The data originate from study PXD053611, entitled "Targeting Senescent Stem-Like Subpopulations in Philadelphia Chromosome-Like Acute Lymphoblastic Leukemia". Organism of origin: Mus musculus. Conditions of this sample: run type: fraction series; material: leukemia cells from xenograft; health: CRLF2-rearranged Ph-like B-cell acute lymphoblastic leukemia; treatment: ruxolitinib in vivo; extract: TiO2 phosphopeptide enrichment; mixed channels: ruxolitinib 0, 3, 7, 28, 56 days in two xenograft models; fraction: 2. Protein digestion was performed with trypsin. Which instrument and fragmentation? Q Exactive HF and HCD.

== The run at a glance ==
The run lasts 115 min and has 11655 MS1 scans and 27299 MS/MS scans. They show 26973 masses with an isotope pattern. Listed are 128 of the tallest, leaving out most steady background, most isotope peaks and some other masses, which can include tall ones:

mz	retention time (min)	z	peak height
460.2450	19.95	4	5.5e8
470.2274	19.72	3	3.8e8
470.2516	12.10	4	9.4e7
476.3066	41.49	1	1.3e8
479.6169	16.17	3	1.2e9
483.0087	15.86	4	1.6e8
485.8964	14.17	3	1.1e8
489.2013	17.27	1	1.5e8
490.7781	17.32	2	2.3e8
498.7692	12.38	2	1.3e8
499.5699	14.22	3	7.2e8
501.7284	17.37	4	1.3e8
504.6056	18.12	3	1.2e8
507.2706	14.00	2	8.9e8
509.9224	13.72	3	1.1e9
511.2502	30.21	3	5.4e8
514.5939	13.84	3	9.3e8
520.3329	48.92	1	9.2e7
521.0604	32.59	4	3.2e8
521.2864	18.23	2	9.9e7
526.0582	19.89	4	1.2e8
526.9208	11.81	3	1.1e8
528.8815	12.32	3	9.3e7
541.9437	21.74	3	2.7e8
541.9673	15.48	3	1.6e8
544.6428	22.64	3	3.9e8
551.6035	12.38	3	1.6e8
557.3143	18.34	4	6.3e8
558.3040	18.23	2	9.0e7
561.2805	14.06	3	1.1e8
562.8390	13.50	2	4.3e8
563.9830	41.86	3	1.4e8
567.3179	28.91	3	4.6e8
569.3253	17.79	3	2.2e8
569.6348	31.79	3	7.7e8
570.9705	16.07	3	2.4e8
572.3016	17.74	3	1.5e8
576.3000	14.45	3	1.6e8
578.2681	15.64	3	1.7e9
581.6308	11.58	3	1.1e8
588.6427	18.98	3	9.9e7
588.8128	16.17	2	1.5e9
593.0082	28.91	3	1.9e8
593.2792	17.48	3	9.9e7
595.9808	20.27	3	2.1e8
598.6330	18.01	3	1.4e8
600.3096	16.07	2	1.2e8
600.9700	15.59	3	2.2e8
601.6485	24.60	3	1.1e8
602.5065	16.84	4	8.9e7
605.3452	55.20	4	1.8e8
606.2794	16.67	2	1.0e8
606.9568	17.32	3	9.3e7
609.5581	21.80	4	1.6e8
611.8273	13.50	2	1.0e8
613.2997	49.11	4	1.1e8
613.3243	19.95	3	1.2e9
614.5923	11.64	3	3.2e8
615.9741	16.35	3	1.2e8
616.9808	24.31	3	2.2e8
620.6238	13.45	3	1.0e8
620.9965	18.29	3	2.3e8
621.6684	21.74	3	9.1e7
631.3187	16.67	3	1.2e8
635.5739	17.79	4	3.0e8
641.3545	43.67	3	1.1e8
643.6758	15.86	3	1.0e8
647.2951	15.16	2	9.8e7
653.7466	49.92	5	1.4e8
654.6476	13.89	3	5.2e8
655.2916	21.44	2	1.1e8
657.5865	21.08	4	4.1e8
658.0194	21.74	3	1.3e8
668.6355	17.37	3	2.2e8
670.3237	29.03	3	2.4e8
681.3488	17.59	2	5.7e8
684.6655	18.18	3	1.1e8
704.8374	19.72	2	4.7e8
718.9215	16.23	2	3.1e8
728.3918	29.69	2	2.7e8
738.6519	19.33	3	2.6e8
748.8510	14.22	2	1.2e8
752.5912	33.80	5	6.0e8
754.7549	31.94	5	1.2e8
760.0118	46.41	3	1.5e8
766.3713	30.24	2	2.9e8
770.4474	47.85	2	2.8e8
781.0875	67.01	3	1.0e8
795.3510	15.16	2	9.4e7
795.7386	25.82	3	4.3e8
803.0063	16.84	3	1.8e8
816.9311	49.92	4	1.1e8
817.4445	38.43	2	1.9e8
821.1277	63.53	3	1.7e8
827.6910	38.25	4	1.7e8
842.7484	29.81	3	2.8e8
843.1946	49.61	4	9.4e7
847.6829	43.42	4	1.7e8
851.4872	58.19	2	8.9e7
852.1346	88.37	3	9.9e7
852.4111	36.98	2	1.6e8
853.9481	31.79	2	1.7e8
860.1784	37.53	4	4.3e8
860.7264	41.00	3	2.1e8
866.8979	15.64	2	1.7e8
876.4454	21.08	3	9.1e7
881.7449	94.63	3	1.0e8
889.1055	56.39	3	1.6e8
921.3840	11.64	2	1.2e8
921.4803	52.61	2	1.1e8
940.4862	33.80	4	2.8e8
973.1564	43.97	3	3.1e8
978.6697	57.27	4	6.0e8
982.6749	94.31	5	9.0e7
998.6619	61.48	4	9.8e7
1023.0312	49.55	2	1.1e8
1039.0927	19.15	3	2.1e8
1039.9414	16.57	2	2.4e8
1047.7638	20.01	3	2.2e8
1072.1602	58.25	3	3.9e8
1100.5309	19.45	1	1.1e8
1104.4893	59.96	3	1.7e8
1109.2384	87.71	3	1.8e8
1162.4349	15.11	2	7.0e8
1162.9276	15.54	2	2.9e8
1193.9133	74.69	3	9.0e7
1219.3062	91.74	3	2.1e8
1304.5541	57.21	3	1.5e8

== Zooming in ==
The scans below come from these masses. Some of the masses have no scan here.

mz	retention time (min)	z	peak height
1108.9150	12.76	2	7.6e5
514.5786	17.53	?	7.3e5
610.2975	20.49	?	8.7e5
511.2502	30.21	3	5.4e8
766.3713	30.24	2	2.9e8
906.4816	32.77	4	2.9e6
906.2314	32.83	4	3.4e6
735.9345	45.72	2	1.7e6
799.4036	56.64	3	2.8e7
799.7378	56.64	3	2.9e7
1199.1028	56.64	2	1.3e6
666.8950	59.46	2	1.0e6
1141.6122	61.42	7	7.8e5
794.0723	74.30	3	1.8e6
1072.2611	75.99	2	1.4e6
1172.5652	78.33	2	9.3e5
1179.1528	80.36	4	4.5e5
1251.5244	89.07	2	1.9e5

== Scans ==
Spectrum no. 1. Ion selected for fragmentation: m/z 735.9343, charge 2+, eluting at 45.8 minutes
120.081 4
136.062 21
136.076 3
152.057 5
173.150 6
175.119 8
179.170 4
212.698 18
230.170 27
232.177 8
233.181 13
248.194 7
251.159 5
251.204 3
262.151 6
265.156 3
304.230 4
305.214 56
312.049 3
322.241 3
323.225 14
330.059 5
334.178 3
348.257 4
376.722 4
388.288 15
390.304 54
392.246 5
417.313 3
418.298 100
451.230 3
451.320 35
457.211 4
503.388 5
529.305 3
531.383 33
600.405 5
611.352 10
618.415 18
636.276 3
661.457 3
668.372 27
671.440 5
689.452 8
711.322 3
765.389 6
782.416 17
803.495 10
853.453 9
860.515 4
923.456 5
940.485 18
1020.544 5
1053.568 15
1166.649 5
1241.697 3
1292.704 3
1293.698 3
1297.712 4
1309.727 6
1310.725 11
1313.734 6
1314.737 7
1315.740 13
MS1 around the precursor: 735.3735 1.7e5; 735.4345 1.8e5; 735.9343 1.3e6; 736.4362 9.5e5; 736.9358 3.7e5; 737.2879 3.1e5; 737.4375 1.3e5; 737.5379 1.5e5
Peaks accounted for: tag ion 305.214, a1 390.304, b1 418.298, y1 451.320, a2 503.388, b2 531.383, b3-H2O 600.405, y2 611.352, b3 618.415, a4 661.457, y3 668.372, b4-H2O 671.440, b4 689.452, y4-NH3 765.389, y4 782.416, b5 803.495, y5 853.453, b6 860.515, y6-NH3 923.456, y6 940.485, b7 1020.544, y7 1053.568
Sequences that fit:
- (+304.21)-IISANGC(+57.02)K(+304.21) 0.99

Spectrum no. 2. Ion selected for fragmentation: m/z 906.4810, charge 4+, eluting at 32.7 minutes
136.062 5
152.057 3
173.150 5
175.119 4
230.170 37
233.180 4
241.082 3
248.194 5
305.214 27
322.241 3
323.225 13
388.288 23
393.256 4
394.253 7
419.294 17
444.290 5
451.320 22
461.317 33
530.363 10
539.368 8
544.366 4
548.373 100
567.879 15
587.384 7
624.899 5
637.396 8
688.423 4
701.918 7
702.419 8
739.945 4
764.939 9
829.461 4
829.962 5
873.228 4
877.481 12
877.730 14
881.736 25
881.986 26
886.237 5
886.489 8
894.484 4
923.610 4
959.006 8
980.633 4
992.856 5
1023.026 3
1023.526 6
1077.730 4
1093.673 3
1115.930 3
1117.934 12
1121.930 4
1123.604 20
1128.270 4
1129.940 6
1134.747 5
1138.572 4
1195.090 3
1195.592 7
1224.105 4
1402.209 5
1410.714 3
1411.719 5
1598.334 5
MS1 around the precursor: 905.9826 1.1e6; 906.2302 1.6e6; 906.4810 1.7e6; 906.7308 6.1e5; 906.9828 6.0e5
Peaks accounted for: tag ion 305.214, y1 451.320, b1 461.317, y2-H2O 530.363, y4(2+) 539.368, b4(2+) 544.366, y2 548.373, y5(2+) 567.879, internal PK(+304.21)G 587.384, y6(2+) 624.899, b6(2+) 637.396, b7(2+) 701.918, b7(2+) M+1 702.419, y8(2+) 739.945, b9-H3PO4(2+) 764.939, b10-H3PO4(2+) 829.461, b10-H3PO4(2+) M+1 829.962, b13-H3PO4(2+) 1023.026, b13-H3PO4(2+) M+1 1023.526, y4 1077.730, y5 1134.747, b16-H3PO4(2+) 1195.090, b16-H3PO4(2+) M+1 1195.592
Sequences that fit:
- (+304.21)-RPPK(+304.21)GEEGS(+79.97)EEEETENGPK(+304.21)PK(+304.21) at M+2 0.95

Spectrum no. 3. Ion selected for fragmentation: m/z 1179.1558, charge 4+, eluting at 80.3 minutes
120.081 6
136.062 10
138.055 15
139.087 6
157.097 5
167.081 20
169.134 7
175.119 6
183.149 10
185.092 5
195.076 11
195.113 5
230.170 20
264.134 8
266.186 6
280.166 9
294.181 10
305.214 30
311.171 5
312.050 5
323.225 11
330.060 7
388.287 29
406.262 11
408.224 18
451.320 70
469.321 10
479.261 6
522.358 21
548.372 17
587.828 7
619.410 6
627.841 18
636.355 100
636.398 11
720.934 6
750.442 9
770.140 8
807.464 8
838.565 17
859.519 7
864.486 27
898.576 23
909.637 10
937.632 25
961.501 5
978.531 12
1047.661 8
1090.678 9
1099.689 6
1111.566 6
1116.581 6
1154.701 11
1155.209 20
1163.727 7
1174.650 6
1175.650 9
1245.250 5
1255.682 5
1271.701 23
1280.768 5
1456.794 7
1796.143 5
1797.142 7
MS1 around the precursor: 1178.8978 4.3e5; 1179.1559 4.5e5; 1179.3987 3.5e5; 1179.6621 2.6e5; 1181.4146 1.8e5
Peaks accounted for: internal PS-CO 157.097, internal PS-H2O 167.081, internal PS 185.092, internal PP 195.113, internal PPV 294.181, tag ion 305.214, internal PVN 311.171, b1 406.262, internal PPVN 408.224, y1 451.320, b3(2+) 469.321, y2 522.358, y9(2+) 587.828, y10-NH3(2+) 627.841, y10(2+) 636.355, y3 636.398, y4 750.442, b13(3+) 770.140, y5 807.464, b2 838.565, internal PEVTK(+304.21) 859.519, y6 864.486, b8(2+) 898.576, a3 909.637, b3 937.632, y7-NH3 961.501, y7 978.531, b12(2+) 1090.678, b13(2+) 1154.701, b13(2+) M+1 1155.209, b5 1163.727, y9 1174.650, y9 M+1 1175.650, b15-NH3(2+) 1245.250, y10 1271.701, b16-NH3(2+) 1280.768, b8 1796.143, b8 M+1 1797.142
Sequences that fit:
- (+304.21)-TK(+304.21)VPEVTK(+304.21)PSLSQPTAASPIGSSPS(+79.97)PPVNGGNNAK(+304.21) at M+2 0.25
- (+304.21)-TK(+304.21)VPEVTK(+304.21)PSLSQPTAAS(+79.97)PIGSSPSPPVNGGNNAK(+304.21) at M+2 0.25
- (+304.21)-TK(+304.21)VPEVTK(+304.21)PSLSQPTAASPIGSS(+79.97)PSPPVNGGNNAK(+304.21) at M+2 0.25
- (+304.21)-TK(+304.21)VPEVTK(+304.21)PSLSQPTAASPIGS(+79.97)SPSPPVNGGNNAK(+304.21) at M+2 0.05
- none of these 0.20
The fragments leave the site open.

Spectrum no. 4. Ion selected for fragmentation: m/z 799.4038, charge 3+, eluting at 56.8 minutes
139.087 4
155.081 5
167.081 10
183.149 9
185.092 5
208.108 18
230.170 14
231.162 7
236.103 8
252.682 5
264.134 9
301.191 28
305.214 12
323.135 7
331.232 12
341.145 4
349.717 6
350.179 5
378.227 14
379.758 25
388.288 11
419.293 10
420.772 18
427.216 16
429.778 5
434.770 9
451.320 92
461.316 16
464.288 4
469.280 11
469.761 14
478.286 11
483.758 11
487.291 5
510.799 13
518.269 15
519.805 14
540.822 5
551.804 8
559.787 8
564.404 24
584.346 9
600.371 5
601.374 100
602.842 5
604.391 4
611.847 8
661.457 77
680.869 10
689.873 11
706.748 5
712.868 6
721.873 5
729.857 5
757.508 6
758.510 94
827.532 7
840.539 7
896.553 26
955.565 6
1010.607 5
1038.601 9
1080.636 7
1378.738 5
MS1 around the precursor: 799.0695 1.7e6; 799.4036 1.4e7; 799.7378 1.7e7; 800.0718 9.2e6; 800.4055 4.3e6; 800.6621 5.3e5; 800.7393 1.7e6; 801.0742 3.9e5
Peaks accounted for: internal PG 155.081, internal PS-H2O 167.081, internal PS 185.092, b1(2+) 231.162, b3-H3PO4(2+) 301.191, tag ion 305.214, y3(2+) 331.232, b4-H3PO4(2+) 349.717, b3(2+) 350.179, b5-H3PO4(2+) 378.227, y4(2+) 379.758, b5(2+) 427.216, b6-H3PO4(2+) 434.770, y1 451.320, b1 461.316, b7-H3PO4(2+) 478.286, b6(2+) 483.758, b7-H2O(2+) 518.269, b8-H3PO4(2+) 551.804, y2 564.404, b3-H3PO4 601.374, y3 661.457, y4 758.510, y5-H3PO4 827.532, b7-H3PO4 955.565
Sequences that fit:
- (+304.21)-RAS(+79.97)PGLSM(+15.99)PSSS(+79.97)PPIK(+304.21) 0.80
- (+304.21)-RAS(+79.97)PGLSM(+15.99)PSS(+79.97)SPPIK(+304.21) 0.10
- (+304.21)-RAS(+79.97)PGLSM(+15.99)PS(+79.97)SSPPIK(+304.21) 0.10
The fragments leave the site open.

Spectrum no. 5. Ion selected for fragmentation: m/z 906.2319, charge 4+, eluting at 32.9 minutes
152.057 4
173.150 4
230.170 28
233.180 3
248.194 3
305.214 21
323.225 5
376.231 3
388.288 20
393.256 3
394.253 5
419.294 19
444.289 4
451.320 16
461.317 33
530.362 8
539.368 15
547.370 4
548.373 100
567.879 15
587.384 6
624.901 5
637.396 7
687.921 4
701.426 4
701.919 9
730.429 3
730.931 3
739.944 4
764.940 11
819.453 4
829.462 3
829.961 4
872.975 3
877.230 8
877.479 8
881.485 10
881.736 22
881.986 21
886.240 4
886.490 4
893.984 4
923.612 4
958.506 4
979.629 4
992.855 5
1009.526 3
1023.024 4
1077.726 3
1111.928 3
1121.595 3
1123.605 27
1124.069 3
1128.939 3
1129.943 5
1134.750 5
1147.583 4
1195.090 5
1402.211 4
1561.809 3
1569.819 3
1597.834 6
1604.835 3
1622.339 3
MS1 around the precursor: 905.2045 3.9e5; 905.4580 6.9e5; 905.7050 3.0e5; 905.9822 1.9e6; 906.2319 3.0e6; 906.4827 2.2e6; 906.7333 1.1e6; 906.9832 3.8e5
Peaks accounted for: tag ion 305.214, y1 451.320, b1 461.317, y2-H2O 530.362, y4(2+) 539.368, y2 548.373, y5(2+) 567.879, internal PK(+304.21)G 587.384, y6(2+) 624.901, b6(2+) 637.396, internal NGPK(+304.21) 701.426, b7(2+) 701.919, b8(2+) 730.429, b8(2+) M+1 730.931, y8(2+) 739.944, b9-H3PO4(2+) 764.940, b10-H3PO4(2+) 829.462, b10-H3PO4(2+) M+1 829.961, precursor-H3PO4(4+) 881.485, precursor-H3PO4(4+) M+1 881.736, precursor-H3PO4(4+) M+2 881.986, b11-H3PO4(2+) 893.984, b12-H3PO4(2+) 958.506, b13-H3PO4(2+) 1023.024, y4 1077.726, y5 1134.750, b16-H3PO4(2+) 1195.090
Sequences that fit:
- (+304.21)-RPPK(+304.21)GEEGS(+79.97)EEEETENGPK(+304.21)PK(+304.21) at M+1 0.99

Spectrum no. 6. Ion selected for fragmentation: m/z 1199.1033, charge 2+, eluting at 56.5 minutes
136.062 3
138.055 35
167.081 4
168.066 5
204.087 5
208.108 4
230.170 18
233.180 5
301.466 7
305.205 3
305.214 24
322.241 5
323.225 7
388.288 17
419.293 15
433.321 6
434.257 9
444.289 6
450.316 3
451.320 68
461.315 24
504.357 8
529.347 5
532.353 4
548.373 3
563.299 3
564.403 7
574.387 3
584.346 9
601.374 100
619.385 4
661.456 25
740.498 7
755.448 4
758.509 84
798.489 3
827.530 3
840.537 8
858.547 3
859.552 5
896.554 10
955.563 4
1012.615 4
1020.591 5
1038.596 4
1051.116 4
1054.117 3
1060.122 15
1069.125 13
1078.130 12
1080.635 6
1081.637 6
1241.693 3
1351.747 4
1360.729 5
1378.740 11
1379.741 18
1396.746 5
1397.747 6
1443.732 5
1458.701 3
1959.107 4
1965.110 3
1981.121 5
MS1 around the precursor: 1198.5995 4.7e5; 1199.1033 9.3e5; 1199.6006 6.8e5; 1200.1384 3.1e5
Peaks accounted for: tag ion 305.214, a1 433.321, y1 451.320, b1 461.315, a2 504.357, b2 532.353, y2 564.403, b3-H2O 601.374, b3 619.385, y3 661.456, y4-H2O 740.498, b5-H2O 755.448, y4 758.509, y5-H3PO4 827.530, b7-H3PO4 955.563
Sequences that fit:
- (+304.21)-RASPGLS(+79.97)M(+15.99)PSSS(+79.97)PPIK(+304.21) at M+1 0.35
- (+304.21)-RAS(+79.97)PGLSM(+15.99)PSSS(+79.97)PPIK(+304.21) at M+1 0.35
- (+304.21)-RASPGLSM(+15.99)PSS(+79.97)S(+79.97)PPIK(+304.21) at M+1 0.10
- (+304.21)-RASPGLSM(+15.99)PS(+79.97)SS(+79.97)PPIK(+304.21) at M+1 0.05
- none of these 0.15
The fragments leave the site open.

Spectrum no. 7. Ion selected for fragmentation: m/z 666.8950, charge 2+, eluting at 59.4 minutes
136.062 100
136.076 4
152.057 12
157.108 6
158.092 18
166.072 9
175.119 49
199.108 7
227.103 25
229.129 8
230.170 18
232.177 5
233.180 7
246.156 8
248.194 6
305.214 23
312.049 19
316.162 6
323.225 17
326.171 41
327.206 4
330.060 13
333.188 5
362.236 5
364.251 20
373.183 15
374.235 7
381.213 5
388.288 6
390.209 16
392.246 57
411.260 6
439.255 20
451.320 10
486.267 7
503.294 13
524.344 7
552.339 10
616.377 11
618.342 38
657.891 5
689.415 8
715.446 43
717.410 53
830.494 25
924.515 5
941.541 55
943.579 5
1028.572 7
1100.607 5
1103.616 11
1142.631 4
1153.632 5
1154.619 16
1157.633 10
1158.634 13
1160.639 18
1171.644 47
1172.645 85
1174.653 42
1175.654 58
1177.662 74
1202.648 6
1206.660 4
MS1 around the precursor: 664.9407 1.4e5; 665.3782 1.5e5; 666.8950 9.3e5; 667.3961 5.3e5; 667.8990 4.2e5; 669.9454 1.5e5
Peaks accounted for: y1-H2O 157.108, y1-NH3 158.092, y1 175.119, y2-NH3 229.129, y2 246.156, tag ion 305.214, y3-NH3 316.162, internal PEV 326.171, y3 333.188, a1 364.251, y4-NH3 373.183, y4 390.209, b1 392.246, internal PEVL 439.255, y5-NH3 486.267, y5 503.294, internal PEVLL 552.339, y6 616.377, b3 618.342, precursor-H2O(2+) 657.891, a4 689.415, y7 715.446, b4 717.410, b5 830.494, y9-NH3 924.515, y9 941.541, b6 943.579
Sequences that fit:
- (+304.21)-SPEVLLGSAR 0.99

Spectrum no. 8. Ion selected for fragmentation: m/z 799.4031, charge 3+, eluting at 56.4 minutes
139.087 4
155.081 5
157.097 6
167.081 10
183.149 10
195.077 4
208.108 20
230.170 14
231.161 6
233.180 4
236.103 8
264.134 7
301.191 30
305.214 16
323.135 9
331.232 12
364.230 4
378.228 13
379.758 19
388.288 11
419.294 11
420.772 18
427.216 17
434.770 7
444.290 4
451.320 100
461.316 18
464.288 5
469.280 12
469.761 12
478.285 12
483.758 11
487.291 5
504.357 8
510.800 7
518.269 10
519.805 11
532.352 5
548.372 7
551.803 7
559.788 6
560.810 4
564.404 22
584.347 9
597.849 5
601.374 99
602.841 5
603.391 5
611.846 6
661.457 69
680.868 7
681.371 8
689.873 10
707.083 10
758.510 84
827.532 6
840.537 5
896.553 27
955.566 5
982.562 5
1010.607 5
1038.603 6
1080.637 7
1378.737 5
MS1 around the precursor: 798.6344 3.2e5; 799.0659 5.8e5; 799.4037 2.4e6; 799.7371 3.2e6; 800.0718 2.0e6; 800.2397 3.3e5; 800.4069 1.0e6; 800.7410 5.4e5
Peaks accounted for: internal PG 155.081, b1(2+) 231.161, b3-H3PO4(2+) 301.191, tag ion 305.214, y3(2+) 331.232, b5-H3PO4(2+) 378.228, y4(2+) 379.758, b5(2+) 427.216, b6-H3PO4(2+) 434.770, y1 451.320, b1 461.316, b7-H3PO4(2+) 478.285, b6(2+) 483.758, a2 504.357, b7-H2O(2+) 518.269, b2 532.352, b8-H3PO4(2+) 551.803, y2 564.404, b3-H3PO4 601.374, y3 661.457, y4 758.510, y5-H3PO4 827.532, b7-H3PO4 955.566
Sequences that fit:
- (+304.21)-RAS(+79.97)PGLSM(+15.99)PSSS(+79.97)PPIK(+304.21) 0.80
- (+304.21)-RAS(+79.97)PGLSM(+15.99)PSS(+79.97)SPPIK(+304.21) 0.10
- (+304.21)-RAS(+79.97)PGLSM(+15.99)PS(+79.97)SSPPIK(+304.21) 0.10
The fragments leave the site open.

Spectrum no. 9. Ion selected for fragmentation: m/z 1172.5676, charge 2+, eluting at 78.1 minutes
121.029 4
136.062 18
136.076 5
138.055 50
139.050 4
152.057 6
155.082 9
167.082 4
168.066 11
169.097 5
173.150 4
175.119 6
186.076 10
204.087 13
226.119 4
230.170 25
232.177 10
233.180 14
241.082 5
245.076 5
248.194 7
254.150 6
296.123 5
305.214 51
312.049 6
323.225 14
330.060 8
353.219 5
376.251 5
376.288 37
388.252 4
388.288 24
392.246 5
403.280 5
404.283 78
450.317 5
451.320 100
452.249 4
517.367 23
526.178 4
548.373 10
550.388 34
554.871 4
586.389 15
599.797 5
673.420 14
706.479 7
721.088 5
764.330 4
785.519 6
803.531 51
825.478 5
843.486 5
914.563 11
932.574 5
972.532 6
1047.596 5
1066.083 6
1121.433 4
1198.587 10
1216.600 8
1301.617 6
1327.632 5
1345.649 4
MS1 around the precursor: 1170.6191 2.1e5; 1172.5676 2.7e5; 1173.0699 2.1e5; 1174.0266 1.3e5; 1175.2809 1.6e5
Peaks accounted for: internal PG 155.082, internal ED 245.076, internal PGV 254.150, tag ion 305.214, internal PGVV 353.219, a1 376.288, b1 404.283, y1 451.320, b2 517.367, y2 550.388, b3-H3PO4 586.389, b4-H3PO4 673.420, y4 706.479, y5 803.531, y6-H2O 914.563, y6 932.574, y7 1047.596
Sequences that fit:
- (+304.21)-VLS(+79.97)STS(+79.97)EEDEPGVVK(+304.21) 0.35
- (+304.21)-VLS(+79.97)ST(+79.97)SEEDEPGVVK(+304.21) 0.30
- (+304.21)-VLSS(+79.97)TS(+79.97)EEDEPGVVK(+304.21) 0.10
- (+304.21)-VLSS(+79.97)T(+79.97)SEEDEPGVVK(+304.21) 0.10
The fragments leave the site open.

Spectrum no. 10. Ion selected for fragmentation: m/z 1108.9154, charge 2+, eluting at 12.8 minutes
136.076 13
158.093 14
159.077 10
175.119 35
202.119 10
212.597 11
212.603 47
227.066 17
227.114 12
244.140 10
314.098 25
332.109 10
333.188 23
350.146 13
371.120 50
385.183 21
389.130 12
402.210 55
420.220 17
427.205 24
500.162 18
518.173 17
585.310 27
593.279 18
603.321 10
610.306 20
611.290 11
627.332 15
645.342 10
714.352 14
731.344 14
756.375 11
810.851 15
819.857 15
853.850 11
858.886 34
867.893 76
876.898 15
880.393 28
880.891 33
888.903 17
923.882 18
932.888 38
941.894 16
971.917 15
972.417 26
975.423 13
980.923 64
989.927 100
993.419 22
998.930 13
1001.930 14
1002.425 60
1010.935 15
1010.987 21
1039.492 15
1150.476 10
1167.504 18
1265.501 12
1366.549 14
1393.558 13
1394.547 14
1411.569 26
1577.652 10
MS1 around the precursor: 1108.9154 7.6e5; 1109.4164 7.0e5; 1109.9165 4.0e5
Peaks accounted for: imm(Y) 136.076, y1-NH3 158.093, y1 175.119, b2-H2O 227.066, y2-H2O 244.140, b3-H2O 314.098, b3 332.109, y3 333.188, b4-H2O 371.120, b4 389.130, y4-H3PO4 402.210, b5-H2O 500.162, b5 518.173, b11 1265.501, a12 1366.549, b12 1394.547
Sequences that fit:
- (+42.01)-SDSGEQNYGERES(+79.97)RS(+79.97)ASR 0.50
- (+42.01)-SDSGEQNYGERES(+79.97)RSAS(+79.97)R 0.15
- (+42.01)-SDSGEQNY(+79.97)GERES(+79.97)RSASR 0.10
- none of these 0.25
The fragments leave the site open.

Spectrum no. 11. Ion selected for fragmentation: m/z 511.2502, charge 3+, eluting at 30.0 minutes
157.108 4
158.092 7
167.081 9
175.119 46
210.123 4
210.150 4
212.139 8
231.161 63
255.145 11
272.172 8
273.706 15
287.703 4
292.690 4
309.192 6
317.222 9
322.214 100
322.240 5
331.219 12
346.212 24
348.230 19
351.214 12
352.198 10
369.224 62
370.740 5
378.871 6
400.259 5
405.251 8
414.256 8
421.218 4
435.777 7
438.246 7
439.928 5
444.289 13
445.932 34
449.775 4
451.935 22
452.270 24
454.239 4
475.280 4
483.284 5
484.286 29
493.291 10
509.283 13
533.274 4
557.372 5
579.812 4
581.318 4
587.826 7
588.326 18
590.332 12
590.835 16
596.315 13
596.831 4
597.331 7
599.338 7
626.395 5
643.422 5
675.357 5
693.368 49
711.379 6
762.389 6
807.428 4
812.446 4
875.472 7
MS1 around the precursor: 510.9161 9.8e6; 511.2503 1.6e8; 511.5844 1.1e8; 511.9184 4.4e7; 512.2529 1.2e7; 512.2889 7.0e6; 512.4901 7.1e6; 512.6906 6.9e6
Peaks accounted for: y1-H2O 157.108, y1-NH3 158.092, y1 175.119, b1(2+) 231.161, y2-NH3 255.145, y2 272.172, b2(2+) 287.703, b3-H3PO4(2+) 322.214, y3-H2O 351.214, y3-NH3 352.198, y3 369.224, b4-H3PO4(2+) 370.740, b5-H3PO4(2+) 414.256, y4-H3PO4 438.246, b6-H3PO4(2+) 449.775, b5-H2O(2+) 454.239, y5-H3PO4 509.283, b7-H3PO4(2+) 533.274, b2-NH3 557.372, y6-H3PO4 596.315, b3-H3PO4 643.422, y7-H3PO4 693.368
Sequences that fit:
- (+304.21)-RLS(+79.97)PSAS(+79.97)PPR 0.98

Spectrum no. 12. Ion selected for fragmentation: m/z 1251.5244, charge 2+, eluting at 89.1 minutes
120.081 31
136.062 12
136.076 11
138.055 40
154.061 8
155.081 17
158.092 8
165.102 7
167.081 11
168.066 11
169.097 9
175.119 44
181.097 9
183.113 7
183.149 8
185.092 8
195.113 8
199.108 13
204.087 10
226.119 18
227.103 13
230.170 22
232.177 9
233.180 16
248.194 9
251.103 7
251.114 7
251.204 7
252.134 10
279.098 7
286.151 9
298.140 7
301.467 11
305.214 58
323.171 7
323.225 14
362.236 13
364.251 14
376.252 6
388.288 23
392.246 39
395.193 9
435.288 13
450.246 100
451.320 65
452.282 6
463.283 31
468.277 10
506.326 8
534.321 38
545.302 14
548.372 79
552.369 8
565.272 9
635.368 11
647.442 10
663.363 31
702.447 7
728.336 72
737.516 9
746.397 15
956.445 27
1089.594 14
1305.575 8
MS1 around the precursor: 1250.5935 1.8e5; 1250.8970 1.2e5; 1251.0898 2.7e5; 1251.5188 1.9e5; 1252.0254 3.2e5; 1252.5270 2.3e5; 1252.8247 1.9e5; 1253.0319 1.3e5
Peaks accounted for: imm(F) 120.081, imm(Y) 136.076, y1-NH3 158.092, y1 175.119, internal DY-CO 251.103, internal DY 279.098, y2-NH3 286.151, tag ion 305.214, a1 364.251, b1 392.246, a2 435.288, y3 450.246, b2 463.283, a3 506.326, b3 534.321, y4 565.272, a4 635.368, b4 663.363, y5 728.336, b5-CH4SO 746.397, y7 956.445, y10 1305.575
Sequences that fit:
- (+304.21)-SAAEM(+15.99)YGS(+79.97)SFDLDYDFQR 0.50
- (+304.21)-SAAEM(+15.99)Y(+79.97)GSSFDLDYDFQR 0.45
The fragments leave the site open.

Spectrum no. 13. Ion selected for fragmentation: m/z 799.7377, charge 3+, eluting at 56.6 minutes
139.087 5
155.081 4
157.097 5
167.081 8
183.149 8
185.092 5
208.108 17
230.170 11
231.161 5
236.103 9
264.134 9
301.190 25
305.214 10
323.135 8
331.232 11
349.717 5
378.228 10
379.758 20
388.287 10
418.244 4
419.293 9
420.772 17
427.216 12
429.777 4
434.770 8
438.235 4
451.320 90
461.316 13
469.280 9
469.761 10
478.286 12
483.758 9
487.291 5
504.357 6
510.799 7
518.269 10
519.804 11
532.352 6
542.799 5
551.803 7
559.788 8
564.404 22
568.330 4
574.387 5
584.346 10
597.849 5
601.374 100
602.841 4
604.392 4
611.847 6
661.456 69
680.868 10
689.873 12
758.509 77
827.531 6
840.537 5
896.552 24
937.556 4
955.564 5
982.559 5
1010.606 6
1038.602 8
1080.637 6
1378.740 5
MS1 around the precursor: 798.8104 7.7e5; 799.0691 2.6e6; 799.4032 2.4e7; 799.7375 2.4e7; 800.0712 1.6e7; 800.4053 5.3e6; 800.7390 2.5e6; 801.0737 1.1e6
Peaks accounted for: internal PG 155.081, internal PS-CO 157.097, internal PS-H2O 167.081, internal PS 185.092, b1(2+) 231.161, b3-H3PO4(2+) 301.190, tag ion 305.214, y3(2+) 331.232, b4-H3PO4(2+) 349.717, b5-H3PO4(2+) 378.228, y4(2+) 379.758, b5(2+) 427.216, b6-H3PO4(2+) 434.770, y1 451.320, b1 461.316, b7-H3PO4(2+) 478.286, b6(2+) 483.758, a2 504.357, b7-H2O(2+) 518.269, b2 532.352, b8-H3PO4(2+) 551.803, y2 564.404, b3-H3PO4 601.374, y3 661.456, y4 758.509, y5-H3PO4 827.531, b7-H3PO4 955.564
Sequences that fit:
- (+304.21)-RAS(+79.97)PGLSM(+15.99)PSSS(+79.97)PPIK(+304.21) at M+1 0.70
- (+304.21)-RAS(+79.97)PGLSM(+15.99)PSS(+79.97)SPPIK(+304.21) at M+1 0.10
- (+304.21)-RAS(+79.97)PGLSM(+15.99)PS(+79.97)SSPPIK(+304.21) at M+1 0.10
The fragments leave the site open.

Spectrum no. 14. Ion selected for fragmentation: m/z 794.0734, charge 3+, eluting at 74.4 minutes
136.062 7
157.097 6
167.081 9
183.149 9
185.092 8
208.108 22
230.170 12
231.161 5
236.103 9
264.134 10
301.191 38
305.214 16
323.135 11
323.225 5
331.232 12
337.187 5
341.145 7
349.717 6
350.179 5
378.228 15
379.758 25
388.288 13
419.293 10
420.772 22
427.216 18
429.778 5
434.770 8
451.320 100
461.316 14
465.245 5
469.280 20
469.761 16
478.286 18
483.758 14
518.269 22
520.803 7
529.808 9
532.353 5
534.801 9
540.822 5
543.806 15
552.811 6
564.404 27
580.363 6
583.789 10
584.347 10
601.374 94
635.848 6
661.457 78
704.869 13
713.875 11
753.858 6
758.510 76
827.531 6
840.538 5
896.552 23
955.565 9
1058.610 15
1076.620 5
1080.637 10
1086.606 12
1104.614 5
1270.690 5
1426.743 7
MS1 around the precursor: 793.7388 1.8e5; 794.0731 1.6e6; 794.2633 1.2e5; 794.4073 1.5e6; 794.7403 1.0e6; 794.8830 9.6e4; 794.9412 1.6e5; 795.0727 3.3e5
Peaks accounted for: internal PS-CO 157.097, internal PS-H2O 167.081, internal PS 185.092, b1(2+) 231.161, b3-H3PO4(2+) 301.191, tag ion 305.214, y3(2+) 331.232, b4-H3PO4(2+) 349.717, b3(2+) 350.179, b5-H3PO4(2+) 378.228, y4(2+) 379.758, b5(2+) 427.216, b6-H3PO4(2+) 434.770, y1 451.320, b1 461.316, b7-H3PO4(2+) 478.286, b6(2+) 483.758, b7-H2O(2+) 518.269, b2 532.353, b8-H3PO4(2+) 543.806, y2 564.404, b8-H2O(2+) 583.789, b3-H3PO4 601.374, b10-H3PO4(2+) 635.848, y3 661.457, y4 758.510, y5-H3PO4 827.531, b7-H3PO4 955.565, b8-H3PO4 1086.606, b10-H3PO4 1270.690
Sequences that fit:
- (+304.21)-RAS(+79.97)PGLSMPSSS(+79.97)PPIK(+304.21) 0.85
- (+304.21)-RAS(+79.97)PGLSMPSS(+79.97)SPPIK(+304.21) 0.10
The fragments leave the site open.

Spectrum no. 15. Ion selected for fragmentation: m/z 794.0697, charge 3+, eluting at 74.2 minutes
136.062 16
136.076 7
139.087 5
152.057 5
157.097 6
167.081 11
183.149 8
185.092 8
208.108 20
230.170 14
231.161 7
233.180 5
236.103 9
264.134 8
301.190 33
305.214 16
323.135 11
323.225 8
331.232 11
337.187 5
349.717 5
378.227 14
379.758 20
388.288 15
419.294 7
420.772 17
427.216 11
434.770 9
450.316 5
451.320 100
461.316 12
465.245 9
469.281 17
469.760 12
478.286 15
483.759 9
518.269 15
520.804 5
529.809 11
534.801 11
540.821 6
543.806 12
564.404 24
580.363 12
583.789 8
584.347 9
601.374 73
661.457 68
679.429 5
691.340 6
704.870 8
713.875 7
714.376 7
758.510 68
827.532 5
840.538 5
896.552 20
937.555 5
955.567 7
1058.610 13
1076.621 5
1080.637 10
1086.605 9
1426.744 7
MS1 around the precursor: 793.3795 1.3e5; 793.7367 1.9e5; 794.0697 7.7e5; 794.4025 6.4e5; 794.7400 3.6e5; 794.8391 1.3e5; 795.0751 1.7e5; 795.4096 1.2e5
Same precursor as scan 14 and at about the same time. The peaks in common include scan 14's b5(2+), b6(2+), y1, y2, y3, y3(2+), y4 and y4(2+).
Peaks accounted for: internal PS-CO 157.097, internal PS-H2O 167.081, internal PS 185.092, b1(2+) 231.161, b3-H3PO4(2+) 301.190, tag ion 305.214, y3(2+) 331.232, b4-H3PO4(2+) 349.717, b5-H3PO4(2+) 378.227, y4(2+) 379.758, b5(2+) 427.216, b6-H3PO4(2+) 434.770, y1 451.320, b1 461.316, b7-H3PO4(2+) 478.286, b6(2+) 483.759, b7-H2O(2+) 518.269, b8-H3PO4(2+) 543.806, y2 564.404, b8-H2O(2+) 583.789, b3-H3PO4 601.374, y3 661.457, y4 758.510, y5-H3PO4 827.532, b7-H3PO4 955.567, b8-H3PO4 1086.605
Sequences that fit:
- (+304.21)-RAS(+79.97)PGLSMPSSS(+79.97)PPIK(+304.21) 0.80
- (+304.21)-RAS(+79.97)PGLSMPSS(+79.97)SPPIK(+304.21) 0.10
- (+304.21)-RAS(+79.97)PGLSMPS(+79.97)SSPPIK(+304.21) 0.10
The fragments leave the site open.

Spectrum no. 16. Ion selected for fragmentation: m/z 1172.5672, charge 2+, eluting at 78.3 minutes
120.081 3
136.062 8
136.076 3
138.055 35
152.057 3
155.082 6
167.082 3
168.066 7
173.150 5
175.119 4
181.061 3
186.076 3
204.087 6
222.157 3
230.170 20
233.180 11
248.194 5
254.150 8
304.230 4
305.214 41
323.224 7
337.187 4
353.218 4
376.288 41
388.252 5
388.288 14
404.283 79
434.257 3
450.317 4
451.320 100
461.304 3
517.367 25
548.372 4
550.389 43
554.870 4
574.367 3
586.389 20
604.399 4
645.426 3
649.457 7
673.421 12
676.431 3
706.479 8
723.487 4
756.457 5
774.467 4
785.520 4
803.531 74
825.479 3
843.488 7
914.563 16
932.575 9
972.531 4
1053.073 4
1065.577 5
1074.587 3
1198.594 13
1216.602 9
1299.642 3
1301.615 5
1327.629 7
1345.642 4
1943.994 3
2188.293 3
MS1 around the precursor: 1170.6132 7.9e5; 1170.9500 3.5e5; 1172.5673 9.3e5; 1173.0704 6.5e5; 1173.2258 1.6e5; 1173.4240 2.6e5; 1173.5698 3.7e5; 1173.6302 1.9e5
Peaks accounted for: internal PG 155.082, internal PGV 254.150, tag ion 305.214, internal PGVV 353.218, a1 376.288, b1 404.283, y1 451.320, b2 517.367, y2 550.389, b3-H2O 586.389, b3 604.399, y3 649.457, b4-H3PO4 673.421, y4 706.479, b5-H3PO4 774.467, y5 803.531, y6-H2O 914.563, y6 932.575
Sequences that fit:
- (+304.21)-VLSS(+79.97)TS(+79.97)EEDEPGVVK(+304.21) 0.65
- (+304.21)-VLSST(+79.97)S(+79.97)EEDEPGVVK(+304.21) 0.20
- (+304.21)-VLS(+79.97)STS(+79.97)EEDEPGVVK(+304.21) 0.10
The fragments leave the site open.

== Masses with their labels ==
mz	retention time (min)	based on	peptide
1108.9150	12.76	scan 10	(+42.01)-SDSGEQNYGERES(+79.97)RS(+79.97)ASR (uncertain)
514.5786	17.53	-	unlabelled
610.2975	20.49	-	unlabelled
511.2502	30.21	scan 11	(+304.21)-RLS(+79.97)PSAS(+79.97)PPR
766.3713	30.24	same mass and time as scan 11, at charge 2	(+304.21)-RLS(+79.97)PSAS(+79.97)PPR
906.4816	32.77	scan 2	(+304.21)-RPPK(+304.21)GEEGS(+79.97)EEEETENGPK(+304.21)PK(+304.21) at M+2
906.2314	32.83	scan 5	(+304.21)-RPPK(+304.21)GEEGS(+79.97)EEEETENGPK(+304.21)PK(+304.21) at M+1
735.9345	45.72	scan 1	(+304.21)-IISANGC(+57.02)K(+304.21)
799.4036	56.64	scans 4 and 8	(+304.21)-RAS(+79.97)PGLSM(+15.99)PSSS(+79.97)PPIK(+304.21) (site uncertain)
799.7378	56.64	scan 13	(+304.21)-RAS(+79.97)PGLSM(+15.99)PSSS(+79.97)PPIK(+304.21) at M+1 (site uncertain)
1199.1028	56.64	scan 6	(+304.21)-RASPGLS(+79.97)M(+15.99)PSSS(+79.97)PPIK(+304.21) at M+1 (site uncertain)
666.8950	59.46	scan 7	(+304.21)-SPEVLLGSAR
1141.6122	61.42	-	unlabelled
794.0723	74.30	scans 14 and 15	(+304.21)-RAS(+79.97)PGLSMPSSS(+79.97)PPIK(+304.21) (site uncertain)
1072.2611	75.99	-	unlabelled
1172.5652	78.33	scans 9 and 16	(+304.21)-VLSS(+79.97)TS(+79.97)EEDEPGVVK(+304.21) (site uncertain)
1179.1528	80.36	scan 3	(+304.21)-TK(+304.21)VPEVTK(+304.21)PSLSQPTAASPIGSSPS(+79.97)PPVNGGNNAK(+304.21) at M+2 (site uncertain)
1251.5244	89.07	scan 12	(+304.21)-SAAEM(+15.99)YGS(+79.97)SFDLDYDFQR (site uncertain)